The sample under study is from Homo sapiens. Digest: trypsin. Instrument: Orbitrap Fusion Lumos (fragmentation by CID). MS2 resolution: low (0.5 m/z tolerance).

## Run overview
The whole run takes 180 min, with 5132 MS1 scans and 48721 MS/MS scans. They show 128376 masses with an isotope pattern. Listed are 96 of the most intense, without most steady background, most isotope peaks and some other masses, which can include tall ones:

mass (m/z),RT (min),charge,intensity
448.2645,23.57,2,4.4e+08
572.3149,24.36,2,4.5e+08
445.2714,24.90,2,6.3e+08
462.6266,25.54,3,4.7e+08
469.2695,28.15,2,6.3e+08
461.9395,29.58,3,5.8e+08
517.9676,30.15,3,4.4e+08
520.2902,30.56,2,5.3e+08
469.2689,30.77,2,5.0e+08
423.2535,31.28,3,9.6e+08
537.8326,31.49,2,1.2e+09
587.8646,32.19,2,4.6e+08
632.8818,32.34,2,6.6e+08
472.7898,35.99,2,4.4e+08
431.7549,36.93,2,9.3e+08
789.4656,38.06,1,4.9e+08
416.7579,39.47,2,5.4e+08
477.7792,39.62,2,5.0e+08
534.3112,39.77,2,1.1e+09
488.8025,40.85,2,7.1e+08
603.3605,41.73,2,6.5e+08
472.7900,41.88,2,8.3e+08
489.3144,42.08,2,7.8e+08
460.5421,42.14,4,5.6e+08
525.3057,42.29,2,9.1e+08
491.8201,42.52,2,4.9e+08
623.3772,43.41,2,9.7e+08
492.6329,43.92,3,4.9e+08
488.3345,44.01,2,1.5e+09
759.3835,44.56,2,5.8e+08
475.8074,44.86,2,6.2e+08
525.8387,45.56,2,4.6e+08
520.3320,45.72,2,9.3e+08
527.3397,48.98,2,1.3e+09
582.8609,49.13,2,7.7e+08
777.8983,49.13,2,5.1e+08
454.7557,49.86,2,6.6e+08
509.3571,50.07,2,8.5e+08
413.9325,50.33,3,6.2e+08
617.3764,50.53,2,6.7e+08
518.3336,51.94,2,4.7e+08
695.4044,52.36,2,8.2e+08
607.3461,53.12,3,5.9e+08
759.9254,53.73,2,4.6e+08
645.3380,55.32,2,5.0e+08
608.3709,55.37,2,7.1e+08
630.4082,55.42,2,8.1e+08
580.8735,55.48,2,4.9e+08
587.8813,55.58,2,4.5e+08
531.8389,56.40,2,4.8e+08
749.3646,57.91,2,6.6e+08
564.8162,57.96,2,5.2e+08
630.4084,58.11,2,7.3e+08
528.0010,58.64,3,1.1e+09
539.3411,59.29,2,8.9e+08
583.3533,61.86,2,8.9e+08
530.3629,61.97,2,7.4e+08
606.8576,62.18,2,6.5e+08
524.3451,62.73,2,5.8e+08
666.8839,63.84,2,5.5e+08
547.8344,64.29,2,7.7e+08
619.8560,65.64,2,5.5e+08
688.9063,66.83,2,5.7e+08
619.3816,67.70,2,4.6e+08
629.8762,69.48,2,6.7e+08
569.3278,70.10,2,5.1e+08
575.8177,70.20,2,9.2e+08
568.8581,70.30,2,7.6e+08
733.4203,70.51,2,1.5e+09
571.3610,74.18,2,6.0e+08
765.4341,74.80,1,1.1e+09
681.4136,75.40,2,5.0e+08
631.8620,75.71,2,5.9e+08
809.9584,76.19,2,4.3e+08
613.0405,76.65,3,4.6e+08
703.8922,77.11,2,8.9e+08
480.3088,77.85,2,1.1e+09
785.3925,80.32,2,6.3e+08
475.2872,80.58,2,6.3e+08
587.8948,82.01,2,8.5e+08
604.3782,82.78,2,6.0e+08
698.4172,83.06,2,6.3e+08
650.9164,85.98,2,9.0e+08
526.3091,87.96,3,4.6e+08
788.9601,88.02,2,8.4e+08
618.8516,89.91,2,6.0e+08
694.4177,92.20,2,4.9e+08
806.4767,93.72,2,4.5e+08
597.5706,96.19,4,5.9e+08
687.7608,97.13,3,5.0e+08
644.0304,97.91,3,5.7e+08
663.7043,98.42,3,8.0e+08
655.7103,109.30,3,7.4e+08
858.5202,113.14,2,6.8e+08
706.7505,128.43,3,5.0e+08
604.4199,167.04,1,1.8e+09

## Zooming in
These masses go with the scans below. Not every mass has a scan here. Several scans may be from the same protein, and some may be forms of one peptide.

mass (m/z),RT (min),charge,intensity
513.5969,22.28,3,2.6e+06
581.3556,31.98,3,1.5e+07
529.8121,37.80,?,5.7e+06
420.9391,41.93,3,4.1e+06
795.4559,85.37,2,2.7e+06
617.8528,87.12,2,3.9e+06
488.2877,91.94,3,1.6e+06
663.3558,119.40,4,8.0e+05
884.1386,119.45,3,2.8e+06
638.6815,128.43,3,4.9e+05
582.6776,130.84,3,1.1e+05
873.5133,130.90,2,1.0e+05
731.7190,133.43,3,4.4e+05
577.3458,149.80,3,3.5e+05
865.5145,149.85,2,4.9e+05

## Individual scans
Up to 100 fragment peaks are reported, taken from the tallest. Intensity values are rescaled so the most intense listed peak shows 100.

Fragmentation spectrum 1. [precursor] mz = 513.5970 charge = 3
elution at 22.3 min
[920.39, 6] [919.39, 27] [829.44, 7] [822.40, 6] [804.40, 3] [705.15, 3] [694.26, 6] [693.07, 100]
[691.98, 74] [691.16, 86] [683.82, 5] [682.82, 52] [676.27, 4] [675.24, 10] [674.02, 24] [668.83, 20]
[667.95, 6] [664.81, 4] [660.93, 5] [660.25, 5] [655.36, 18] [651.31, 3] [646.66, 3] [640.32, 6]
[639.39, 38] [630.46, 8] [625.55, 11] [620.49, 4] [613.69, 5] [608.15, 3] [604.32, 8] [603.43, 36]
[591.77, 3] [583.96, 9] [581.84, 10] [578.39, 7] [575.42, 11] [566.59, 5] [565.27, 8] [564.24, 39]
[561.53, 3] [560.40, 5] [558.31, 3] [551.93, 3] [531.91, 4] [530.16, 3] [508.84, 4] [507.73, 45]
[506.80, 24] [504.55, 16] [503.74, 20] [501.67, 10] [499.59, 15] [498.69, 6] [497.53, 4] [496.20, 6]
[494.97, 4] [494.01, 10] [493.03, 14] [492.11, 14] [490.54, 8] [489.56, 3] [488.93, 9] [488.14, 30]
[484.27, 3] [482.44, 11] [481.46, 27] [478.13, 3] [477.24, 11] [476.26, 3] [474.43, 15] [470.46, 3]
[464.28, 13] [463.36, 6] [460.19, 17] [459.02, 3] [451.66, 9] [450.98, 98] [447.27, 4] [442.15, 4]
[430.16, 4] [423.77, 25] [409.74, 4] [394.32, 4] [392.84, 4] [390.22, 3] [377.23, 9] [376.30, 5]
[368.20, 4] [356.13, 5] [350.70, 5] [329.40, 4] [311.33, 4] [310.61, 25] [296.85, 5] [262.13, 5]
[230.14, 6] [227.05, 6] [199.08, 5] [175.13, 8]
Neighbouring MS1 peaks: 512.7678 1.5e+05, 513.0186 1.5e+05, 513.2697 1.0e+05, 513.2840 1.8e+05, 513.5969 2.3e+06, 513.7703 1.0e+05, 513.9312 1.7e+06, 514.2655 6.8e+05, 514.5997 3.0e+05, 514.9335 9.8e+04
Peptide call: [+229.1629]-FSRPEESSQSR
Chance of being right: 99%
Competing matches: none close
What each peak is:
  175.13 y1
  262.13 y2
  310.61 b3(2+)
  377.23 b1
  390.22 y3
  423.77 b5(2+)
  460.19 y8(2+) or y4-17
  464.28 b2
  477.24 y4
  478.13 y4 iso1
  488.14 b6(2+)
  507.73 prec-18(3+)
  564.24 y5
  565.27 y5 iso1
  575.42 b8(2+)
  581.84 y10(2+)
  620.49 b3
  639.39 b9(2+)
  674.02 b10-18(2+)
  682.82 b10(2+)
  693.07 y6
  694.26 y6 iso1
  822.40 y7
  919.39 y8
  920.39 y8 iso1

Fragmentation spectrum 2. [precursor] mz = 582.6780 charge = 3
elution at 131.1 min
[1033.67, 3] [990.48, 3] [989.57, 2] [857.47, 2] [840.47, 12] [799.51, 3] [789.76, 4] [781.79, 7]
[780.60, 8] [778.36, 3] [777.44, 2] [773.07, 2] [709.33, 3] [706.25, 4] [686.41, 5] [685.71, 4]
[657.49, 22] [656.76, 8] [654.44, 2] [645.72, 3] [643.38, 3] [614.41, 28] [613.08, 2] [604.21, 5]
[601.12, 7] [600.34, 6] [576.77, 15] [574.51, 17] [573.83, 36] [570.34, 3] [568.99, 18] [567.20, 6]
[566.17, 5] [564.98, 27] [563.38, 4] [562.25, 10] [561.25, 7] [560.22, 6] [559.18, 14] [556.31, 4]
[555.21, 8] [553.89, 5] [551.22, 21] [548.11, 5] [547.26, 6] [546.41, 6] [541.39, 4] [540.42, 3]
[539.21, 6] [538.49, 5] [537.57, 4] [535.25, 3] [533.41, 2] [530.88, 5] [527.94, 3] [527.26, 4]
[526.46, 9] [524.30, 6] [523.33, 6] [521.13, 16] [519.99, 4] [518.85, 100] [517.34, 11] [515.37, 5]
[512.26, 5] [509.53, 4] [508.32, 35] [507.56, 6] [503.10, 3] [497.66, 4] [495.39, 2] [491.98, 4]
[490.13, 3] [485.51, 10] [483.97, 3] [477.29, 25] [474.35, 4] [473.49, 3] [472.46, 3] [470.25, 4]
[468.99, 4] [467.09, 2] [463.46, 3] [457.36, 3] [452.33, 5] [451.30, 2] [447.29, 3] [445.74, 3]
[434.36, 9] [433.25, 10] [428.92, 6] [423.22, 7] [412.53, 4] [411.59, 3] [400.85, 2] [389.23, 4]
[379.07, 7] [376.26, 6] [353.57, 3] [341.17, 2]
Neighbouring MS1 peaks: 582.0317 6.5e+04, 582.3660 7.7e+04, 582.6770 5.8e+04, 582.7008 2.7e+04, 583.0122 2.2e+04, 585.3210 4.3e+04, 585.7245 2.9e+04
Peptide call: [+229.1629]-FVPIIGIAM[+15.9949]PLSSR
Chance of being right: 90%
Competing matches: none close
What each peak is:
  485.51 b7(2+)
  521.13 b8(2+)
  555.21 b3-18
  559.18 y5
  560.22 y5 iso1
  576.77 prec-18(3+)
  686.41 b4
  799.51 b5

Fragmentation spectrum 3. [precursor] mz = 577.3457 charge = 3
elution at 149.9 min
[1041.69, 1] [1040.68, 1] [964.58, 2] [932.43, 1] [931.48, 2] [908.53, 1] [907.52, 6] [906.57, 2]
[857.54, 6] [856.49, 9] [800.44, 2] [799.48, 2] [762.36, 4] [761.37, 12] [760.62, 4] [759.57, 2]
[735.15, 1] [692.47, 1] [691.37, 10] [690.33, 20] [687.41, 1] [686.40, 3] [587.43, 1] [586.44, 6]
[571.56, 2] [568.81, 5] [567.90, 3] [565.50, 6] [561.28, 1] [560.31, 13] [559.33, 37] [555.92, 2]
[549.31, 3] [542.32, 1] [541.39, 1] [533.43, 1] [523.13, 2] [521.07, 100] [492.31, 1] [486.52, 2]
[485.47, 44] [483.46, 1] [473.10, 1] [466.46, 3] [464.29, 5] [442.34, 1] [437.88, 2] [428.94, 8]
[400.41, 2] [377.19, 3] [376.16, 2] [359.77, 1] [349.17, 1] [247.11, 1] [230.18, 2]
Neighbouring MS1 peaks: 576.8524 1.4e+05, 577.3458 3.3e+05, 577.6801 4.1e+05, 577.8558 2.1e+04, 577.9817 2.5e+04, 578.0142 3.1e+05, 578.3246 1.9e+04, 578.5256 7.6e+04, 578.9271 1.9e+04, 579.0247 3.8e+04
Compared with scan 2, this peptide measures about 16.00 Da lighter. Recurring here: that scan's b4, b5, b7(2+), b8(2+) and y5.
Peptide call: [+229.1629]-FVPIIGIAMPLSSR
Chance of being right: 99%
Competing matches: none close
What each peak is:
  377.19 b1
  428.94 y8-18(2+) or b6(2+)
  466.46 y9(2+)
  485.47 b7(2+)
  521.07 b8(2+)
  559.33 y5
  560.31 y5 iso1
  586.44 b9(2+)
  686.40 b4
  687.41 b4 iso1
  690.33 y6
  761.37 y7
  762.36 y7 iso1
  799.48 b5
  856.49 b6
  857.54 b6 iso1
  931.48 y9
  932.43 y9 iso1
  1040.68 b8

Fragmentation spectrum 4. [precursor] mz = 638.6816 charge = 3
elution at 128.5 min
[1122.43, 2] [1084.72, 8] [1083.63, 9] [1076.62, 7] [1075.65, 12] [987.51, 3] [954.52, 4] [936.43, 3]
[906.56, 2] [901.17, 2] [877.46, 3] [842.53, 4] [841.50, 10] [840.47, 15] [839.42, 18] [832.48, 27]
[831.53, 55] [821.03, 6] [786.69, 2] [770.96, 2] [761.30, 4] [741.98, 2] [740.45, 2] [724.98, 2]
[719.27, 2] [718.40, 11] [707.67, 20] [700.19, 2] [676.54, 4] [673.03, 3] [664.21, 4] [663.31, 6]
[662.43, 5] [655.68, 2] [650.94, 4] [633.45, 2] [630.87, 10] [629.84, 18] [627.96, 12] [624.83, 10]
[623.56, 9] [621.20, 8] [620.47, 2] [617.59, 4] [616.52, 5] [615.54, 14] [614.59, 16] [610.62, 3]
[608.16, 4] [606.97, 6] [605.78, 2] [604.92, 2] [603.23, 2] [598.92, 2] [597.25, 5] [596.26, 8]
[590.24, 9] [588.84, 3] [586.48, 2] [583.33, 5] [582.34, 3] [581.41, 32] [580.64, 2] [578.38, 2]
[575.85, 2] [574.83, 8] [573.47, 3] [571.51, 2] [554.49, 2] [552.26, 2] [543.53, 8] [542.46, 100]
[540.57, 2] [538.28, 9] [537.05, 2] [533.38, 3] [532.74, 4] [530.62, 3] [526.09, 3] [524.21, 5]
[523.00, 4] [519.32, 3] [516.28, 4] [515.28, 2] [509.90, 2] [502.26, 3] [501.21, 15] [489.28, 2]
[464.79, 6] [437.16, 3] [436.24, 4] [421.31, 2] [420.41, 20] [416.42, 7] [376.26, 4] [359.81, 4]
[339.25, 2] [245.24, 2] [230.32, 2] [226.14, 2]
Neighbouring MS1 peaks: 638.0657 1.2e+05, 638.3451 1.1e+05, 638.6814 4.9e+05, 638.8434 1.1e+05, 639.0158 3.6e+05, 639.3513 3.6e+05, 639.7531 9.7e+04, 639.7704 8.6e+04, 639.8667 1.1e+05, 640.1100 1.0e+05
Peptide call: [+229.1629]-YPDLLPFPQIPNDR
Chance of being right: 99%
Competing matches: none close
What each peak is:
  420.41 y7(2+)
  501.21 y4
  502.26 y4 iso1
  538.28 b7(2+)
  542.46 y9(2+)
  596.26 y5-18
  598.92 y10(2+)
  707.67 b10(2+)
  718.40 b4
  719.27 b4 iso1
  831.53 b5
  832.48 b5 iso1
  839.42 y7
  1075.65 b7
  1076.62 b7 iso1
  1083.63 y9
  1084.72 y9 iso1

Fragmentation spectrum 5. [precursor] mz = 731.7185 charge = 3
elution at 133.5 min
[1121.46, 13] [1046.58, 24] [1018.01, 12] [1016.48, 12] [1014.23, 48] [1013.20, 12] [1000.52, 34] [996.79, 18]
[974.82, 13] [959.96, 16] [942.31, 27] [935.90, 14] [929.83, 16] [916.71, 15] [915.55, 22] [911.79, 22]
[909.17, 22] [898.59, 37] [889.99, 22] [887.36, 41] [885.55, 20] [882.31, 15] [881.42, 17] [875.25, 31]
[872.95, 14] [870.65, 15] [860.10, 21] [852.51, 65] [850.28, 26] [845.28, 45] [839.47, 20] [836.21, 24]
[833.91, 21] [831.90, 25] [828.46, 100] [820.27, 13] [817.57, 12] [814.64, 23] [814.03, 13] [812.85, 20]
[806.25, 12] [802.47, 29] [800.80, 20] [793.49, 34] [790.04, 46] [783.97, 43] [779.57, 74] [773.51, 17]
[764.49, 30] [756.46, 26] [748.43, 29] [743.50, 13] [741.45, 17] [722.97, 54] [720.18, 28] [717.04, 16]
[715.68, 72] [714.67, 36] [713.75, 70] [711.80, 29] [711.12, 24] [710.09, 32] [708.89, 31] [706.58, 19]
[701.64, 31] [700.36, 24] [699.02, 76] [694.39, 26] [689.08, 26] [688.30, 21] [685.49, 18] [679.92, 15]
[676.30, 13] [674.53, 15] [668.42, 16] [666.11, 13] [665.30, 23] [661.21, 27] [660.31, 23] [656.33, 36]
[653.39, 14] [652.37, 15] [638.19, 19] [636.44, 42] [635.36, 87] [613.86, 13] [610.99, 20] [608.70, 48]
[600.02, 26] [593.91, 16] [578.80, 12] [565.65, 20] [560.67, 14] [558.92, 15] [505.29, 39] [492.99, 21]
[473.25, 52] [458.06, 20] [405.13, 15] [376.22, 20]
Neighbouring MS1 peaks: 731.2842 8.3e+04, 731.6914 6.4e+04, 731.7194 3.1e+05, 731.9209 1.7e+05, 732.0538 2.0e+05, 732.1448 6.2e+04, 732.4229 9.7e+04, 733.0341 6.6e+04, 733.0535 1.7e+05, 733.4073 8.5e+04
Peptide call: [+229.1629]-SDGAELLMFLNHMEK[+229.1629]
Chance of being right: 99%
Competing matches: none close
What each peak is:
  376.22 y1
  505.29 y2
  773.51 y4
  779.57 b12(2+)
  802.47 b6
  817.57 y11(2+)
  845.28 b13(2+)
  881.42 y13(2+)
  887.36 y5
  915.55 b7
  916.71 b7 iso1
  1000.52 y6
  1046.58 b8

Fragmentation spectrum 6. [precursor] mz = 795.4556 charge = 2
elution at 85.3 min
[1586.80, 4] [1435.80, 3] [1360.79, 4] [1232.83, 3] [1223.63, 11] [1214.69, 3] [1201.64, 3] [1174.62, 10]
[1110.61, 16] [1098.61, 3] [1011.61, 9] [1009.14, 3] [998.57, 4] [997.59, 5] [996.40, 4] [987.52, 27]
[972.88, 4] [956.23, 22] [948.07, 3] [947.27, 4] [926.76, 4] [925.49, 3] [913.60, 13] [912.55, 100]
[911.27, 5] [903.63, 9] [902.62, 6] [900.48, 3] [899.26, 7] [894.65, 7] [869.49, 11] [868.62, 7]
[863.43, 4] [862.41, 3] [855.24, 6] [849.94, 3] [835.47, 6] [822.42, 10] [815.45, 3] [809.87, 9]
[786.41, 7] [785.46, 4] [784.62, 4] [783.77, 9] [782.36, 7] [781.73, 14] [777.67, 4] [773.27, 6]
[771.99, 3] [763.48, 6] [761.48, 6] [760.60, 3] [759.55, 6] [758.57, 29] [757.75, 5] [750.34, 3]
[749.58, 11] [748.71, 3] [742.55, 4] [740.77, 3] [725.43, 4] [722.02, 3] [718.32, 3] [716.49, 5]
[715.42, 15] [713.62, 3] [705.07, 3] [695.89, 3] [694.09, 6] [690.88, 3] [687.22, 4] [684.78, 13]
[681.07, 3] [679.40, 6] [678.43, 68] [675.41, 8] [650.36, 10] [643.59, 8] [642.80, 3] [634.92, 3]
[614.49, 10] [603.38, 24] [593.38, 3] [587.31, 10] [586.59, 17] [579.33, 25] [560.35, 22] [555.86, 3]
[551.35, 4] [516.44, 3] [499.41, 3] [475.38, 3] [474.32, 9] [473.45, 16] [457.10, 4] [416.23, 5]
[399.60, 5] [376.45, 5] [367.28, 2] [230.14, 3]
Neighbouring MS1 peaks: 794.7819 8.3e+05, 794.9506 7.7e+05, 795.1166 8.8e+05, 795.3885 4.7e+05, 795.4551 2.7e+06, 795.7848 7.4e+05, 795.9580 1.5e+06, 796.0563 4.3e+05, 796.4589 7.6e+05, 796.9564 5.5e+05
Peptide call: [+229.1629]-WYVPPDQVK[+229.1629]
Chance of being right: 95%
Competing matches: none close
What each peak is:
  416.23 b1
  475.38 y2
  551.35 a2
  579.33 b2
  603.38 y3
  650.36 a3
  678.43 b3
  679.40 b3 iso1
  815.45 y5
  912.55 y6
  913.60 y6 iso1
  987.52 b6
  1011.61 y7
  1098.61 b7-17
  1174.62 y8
  1214.69 b8

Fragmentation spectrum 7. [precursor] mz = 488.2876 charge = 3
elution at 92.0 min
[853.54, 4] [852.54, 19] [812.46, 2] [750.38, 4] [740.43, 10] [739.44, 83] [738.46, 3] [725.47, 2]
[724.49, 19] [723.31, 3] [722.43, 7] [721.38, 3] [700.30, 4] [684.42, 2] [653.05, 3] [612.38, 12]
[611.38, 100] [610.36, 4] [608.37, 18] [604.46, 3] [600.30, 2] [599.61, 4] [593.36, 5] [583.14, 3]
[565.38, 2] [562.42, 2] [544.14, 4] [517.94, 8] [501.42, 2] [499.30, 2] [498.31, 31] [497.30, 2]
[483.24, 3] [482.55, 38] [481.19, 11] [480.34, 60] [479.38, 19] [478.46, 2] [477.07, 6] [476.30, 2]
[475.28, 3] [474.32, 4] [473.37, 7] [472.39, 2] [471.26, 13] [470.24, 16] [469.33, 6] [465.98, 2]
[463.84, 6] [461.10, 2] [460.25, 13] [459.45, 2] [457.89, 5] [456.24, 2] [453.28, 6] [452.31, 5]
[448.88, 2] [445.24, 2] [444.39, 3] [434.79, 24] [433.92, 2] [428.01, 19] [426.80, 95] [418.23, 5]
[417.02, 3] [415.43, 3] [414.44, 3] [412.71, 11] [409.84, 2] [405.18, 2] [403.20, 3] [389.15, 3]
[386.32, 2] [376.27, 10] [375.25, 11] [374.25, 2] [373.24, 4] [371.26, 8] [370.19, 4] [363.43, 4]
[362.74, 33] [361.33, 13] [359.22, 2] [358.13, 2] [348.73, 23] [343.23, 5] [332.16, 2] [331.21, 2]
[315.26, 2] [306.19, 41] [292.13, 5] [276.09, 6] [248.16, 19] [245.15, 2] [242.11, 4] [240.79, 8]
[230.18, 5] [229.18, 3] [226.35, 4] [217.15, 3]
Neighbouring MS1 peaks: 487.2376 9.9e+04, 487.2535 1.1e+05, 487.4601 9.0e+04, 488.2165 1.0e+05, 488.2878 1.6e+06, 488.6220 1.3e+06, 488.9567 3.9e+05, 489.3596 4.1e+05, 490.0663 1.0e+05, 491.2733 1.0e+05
Peptide call: [+229.1629]-LHASTIWHLR
Chance of being right: 70%
Competing matches: none close
What each peak is:
  240.79 b2(2+)
  306.19 y4(2+)
  315.26 a1
  343.23 b1
  361.33 b5-18(2+)
  362.74 y5(2+)
  426.80 b6(2+)
  452.31 a2
  480.34 b2
  481.19 b2 iso1
  482.55 prec-18(3+)
  611.38 y4
  612.38 y4 iso1
  724.49 y5
  725.47 y5 iso1
  739.44 b5
  740.43 b5 iso1
  852.54 b6
  853.54 b6 iso1

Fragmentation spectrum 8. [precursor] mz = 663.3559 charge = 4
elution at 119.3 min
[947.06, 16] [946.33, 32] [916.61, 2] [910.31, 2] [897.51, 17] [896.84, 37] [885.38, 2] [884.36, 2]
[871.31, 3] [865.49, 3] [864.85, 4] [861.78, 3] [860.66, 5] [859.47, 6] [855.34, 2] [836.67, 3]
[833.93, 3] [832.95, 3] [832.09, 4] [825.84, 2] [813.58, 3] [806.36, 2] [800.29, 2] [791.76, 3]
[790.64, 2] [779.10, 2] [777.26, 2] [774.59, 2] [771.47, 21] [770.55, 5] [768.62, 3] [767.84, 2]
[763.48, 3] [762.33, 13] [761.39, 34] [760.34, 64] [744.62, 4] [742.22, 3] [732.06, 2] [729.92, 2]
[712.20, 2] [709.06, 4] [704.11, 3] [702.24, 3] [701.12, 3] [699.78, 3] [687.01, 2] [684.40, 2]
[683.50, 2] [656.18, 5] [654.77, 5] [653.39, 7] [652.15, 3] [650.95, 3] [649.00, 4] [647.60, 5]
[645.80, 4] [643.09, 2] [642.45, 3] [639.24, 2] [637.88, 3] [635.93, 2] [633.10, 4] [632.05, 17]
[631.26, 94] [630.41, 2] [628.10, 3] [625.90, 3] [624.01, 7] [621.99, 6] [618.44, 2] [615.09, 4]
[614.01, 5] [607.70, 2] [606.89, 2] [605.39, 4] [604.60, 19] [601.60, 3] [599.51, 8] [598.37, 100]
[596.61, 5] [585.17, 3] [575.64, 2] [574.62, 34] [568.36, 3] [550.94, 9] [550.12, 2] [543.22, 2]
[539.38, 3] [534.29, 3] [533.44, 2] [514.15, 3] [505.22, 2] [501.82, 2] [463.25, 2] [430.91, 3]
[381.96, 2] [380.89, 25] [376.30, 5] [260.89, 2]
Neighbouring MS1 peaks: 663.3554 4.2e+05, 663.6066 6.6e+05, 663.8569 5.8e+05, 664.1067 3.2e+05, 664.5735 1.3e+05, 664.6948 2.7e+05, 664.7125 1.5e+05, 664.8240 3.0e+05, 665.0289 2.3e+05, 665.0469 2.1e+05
Peptide call: [+229.1629]-GDTSMLK[+229.1629]PTLM[+15.9949]AAVPEIMDR
Chance of being right: 75%
Competing matches: [+229.1629]-GDTSM[+15.9949]LK[+229.1629]PTLMAAVPEIMDR (10%)
What each peak is, taking the likeliest candidate:
  380.89 y6(2+)
  534.29 y4
  574.62 y10(2+)
  631.26 y11(2+)
  760.34 y6
  761.39 y6 iso1
  859.47 y7
  896.84 b13(2+)
  946.33 b14(2+)

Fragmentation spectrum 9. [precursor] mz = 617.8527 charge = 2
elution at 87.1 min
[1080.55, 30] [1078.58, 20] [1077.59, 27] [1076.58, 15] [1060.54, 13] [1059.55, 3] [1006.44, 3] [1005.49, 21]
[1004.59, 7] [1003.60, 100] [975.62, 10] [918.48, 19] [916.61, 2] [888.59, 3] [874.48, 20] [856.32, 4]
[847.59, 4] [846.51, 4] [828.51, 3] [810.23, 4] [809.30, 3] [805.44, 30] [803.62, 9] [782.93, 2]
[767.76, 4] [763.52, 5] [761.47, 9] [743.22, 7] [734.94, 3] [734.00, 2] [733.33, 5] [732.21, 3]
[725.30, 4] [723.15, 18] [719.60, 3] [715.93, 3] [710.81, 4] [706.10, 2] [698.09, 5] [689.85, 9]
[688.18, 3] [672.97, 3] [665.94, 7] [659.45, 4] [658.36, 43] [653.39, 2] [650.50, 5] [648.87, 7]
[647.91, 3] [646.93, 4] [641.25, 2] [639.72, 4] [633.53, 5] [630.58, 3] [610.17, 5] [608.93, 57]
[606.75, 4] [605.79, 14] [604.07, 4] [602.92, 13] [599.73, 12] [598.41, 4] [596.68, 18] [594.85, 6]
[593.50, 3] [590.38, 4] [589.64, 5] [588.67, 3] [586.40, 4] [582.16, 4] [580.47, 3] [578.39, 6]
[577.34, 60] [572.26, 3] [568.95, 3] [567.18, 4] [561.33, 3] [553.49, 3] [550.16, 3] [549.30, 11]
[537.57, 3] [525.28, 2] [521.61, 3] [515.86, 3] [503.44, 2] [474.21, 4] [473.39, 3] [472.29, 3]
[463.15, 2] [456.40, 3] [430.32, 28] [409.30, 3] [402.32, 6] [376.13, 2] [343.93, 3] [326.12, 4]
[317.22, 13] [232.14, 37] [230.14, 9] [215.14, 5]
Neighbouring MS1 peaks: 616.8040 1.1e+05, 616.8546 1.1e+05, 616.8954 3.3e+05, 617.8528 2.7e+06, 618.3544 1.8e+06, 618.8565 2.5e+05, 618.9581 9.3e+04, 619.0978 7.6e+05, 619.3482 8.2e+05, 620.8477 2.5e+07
Peptide call: [+229.1629]-SLFPSLEGR
Chance of being right: 99%
Competing matches: none close
What each peak is:
  215.14 y2-17
  232.14 y2
  317.22 b1
  402.32 a2
  430.32 b2
  474.21 y4
  549.30 a3
  561.33 y5
  577.34 b3
  578.39 b3 iso1
  608.93 prec-18(2+)
  658.36 y6
  659.45 y6 iso1
  761.47 b5
  805.44 y7
  874.48 b6
  918.48 y8
  975.62 a7
  1003.60 b7
  1004.59 b7 iso1
  1060.54 b8

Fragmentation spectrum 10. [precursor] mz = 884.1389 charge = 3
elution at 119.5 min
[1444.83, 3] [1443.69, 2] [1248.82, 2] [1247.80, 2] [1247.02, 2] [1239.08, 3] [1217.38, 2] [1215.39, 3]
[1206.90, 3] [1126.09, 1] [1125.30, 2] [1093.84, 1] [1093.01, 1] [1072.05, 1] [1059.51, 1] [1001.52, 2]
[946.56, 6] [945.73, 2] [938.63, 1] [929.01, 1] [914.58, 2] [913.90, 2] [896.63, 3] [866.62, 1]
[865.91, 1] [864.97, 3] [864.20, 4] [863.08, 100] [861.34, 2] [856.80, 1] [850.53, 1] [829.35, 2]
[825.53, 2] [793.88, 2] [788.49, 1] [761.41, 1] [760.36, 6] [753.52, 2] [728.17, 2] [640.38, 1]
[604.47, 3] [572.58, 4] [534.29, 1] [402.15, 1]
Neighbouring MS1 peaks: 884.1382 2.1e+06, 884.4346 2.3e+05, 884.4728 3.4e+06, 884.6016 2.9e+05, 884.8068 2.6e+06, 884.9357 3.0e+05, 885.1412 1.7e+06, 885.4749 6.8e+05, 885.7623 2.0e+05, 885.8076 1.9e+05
Peptide call: [+229.1629]-GDTSM[+15.9949]LK[+229.1629]PTLMAAVPEIMDR
Chance of being right: 90%
Competing matches: none close
What each peak is:
  604.47 b7(2+)
  760.36 y6
  761.41 y6 iso1
  861.34 b12(2+)
  896.63 b13(2+)
  1239.08 b19(2+)
  1443.69 y13
  1444.83 y13 iso1

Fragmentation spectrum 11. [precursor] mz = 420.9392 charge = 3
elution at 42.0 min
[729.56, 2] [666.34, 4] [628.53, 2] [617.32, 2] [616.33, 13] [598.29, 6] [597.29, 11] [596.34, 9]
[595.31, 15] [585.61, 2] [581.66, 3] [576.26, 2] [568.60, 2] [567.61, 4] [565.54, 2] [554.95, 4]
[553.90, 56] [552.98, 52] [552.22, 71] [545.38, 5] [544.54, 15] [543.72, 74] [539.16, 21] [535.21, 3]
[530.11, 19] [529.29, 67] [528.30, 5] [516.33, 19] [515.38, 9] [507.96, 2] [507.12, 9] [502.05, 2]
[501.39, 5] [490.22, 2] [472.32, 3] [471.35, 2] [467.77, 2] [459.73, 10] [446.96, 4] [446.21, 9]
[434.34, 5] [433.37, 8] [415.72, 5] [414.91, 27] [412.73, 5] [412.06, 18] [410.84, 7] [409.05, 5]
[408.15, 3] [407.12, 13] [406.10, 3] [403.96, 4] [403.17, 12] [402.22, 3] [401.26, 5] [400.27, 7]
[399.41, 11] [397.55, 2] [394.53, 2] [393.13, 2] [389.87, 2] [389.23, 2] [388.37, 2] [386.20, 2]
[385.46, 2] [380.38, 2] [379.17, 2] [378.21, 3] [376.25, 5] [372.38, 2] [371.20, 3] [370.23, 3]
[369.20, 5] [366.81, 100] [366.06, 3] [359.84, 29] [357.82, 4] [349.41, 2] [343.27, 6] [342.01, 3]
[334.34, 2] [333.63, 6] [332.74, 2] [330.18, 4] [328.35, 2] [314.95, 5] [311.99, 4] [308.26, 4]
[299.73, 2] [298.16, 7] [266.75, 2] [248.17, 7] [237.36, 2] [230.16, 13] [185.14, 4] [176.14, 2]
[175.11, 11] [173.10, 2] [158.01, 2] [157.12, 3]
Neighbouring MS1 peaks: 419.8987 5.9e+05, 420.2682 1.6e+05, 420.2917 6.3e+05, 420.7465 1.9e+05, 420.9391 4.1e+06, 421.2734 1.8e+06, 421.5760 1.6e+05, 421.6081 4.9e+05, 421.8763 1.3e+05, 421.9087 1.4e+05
Peptide call: [+229.1629]-LGESLK[+229.1629]R
Chance of being right: 75%
Competing matches: none close
What each peak is:
  175.11 y1
  343.27 b1
  366.81 y4(2+)
  414.91 prec-18(3+)
  459.73 y6(2+)
  515.38 y2-17
  529.29 b3
  530.11 b3 iso1
  543.72 b6(2+)
  616.33 b4
  617.32 b4 iso1
  729.56 b5

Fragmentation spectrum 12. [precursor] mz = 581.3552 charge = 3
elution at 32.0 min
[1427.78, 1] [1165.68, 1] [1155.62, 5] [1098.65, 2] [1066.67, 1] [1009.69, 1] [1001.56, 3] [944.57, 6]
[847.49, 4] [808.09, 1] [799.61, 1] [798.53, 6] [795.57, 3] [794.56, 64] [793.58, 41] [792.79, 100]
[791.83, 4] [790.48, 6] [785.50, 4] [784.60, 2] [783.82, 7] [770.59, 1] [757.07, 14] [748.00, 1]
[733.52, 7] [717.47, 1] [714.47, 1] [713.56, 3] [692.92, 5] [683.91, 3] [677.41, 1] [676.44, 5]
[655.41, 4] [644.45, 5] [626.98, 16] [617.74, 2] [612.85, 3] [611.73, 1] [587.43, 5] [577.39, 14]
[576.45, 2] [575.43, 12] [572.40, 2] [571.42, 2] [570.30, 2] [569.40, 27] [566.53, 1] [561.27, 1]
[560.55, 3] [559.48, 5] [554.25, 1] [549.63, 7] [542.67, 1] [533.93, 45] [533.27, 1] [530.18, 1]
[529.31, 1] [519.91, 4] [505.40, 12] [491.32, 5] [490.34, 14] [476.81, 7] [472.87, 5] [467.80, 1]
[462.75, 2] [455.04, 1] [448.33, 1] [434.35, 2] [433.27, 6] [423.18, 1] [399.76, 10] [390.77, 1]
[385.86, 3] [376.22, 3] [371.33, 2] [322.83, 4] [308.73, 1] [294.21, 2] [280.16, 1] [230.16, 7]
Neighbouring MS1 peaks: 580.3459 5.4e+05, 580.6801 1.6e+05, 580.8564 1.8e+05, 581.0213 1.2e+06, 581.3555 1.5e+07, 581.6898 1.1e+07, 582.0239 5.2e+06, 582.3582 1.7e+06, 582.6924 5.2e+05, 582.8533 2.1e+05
Peptide call: [+229.1629]-K[+229.1629]GPGPGGGVSGGK[+229.1629]
Chance of being right: 99%
Competing matches: none close
What each peak is:
  294.21 b1(2+)
  322.83 b2(2+)
  376.22 y1
  399.76 b4(2+)
  433.27 y2
  434.35 y2 iso1
  472.87 y9(2+)
  476.81 b6(2+)
  490.34 y3
  491.32 y3 iso1
  505.40 b7(2+)
  533.93 b8(2+)
  559.48 a1
  569.40 y12-18(2+)
  575.43 prec-18(3+)
  577.39 y4
  587.43 b1
  626.98 b10(2+)
  644.45 b2
  655.41 b11(2+)
  676.44 y5
  677.41 y5 iso1
  683.91 b12(2+)
  713.56 a3
  733.52 y6
  790.48 y7
  798.53 b4
  799.61 b4 iso1
  847.49 y8
  944.57 y9
  1001.56 y10
  1066.67 b8
  1098.65 y11
  1155.62 y12
  1165.68 b9

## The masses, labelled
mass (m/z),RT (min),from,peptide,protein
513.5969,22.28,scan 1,[+229.1629]-FSRPEESSQSR,SACS
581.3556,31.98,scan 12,[+229.1629]-K[+229.1629]GPGPGGGVSGGK[+229.1629],AGFG2
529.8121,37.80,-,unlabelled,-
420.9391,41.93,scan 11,[+229.1629]-LGESLK[+229.1629]R (uncertain),"SACS, if the peptide is right"
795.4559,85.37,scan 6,[+229.1629]-WYVPPDQVK[+229.1629],AGFG2
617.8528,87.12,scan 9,[+229.1629]-SLFPSLEGR,SACS
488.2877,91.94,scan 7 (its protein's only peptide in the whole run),[+229.1629]-LHASTIWHLR (uncertain),"H1-9P, if the peptide is right (rests on one peptide)"
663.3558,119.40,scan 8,[+229.1629]-GDTSMLK[+229.1629]PTLM[+15.9949]AAVPEIMDR (site uncertain),ACSL3
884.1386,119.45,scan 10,[+229.1629]-GDTSM[+15.9949]LK[+229.1629]PTLMAAVPEIMDR,ACSL3
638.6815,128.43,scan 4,[+229.1629]-YPDLLPFPQIPNDR,SACS
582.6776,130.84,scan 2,[+229.1629]-FVPIIGIAM[+15.9949]PLSSR,SACS
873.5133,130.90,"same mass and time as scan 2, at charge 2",[+229.1629]-FVPIIGIAM[+15.9949]PLSSR,SACS
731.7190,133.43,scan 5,[+229.1629]-SDGAELLMFLNHMEK[+229.1629],SACS
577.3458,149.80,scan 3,[+229.1629]-FVPIIGIAMPLSSR,SACS
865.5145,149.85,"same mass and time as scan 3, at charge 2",[+229.1629]-FVPIIGIAMPLSSR,SACS

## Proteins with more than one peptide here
- Scans 1, 2, 3, 4, 5 and 9: 5 peptides of Sacsin (SACS, Q9NZJ4). These scans cover residues 416-429, 699-707, 2732-2746, 4245-4255 and 4538-4551 of its 4579 residues. Scan 11 may belong here too.
- Scans 6 and 12: 2 peptides of Arf-GAP domain and FG repeat-containing protein 2 (AGFG2, O95081). These scans cover residues 7-19 and 144-152 of its 481 residues.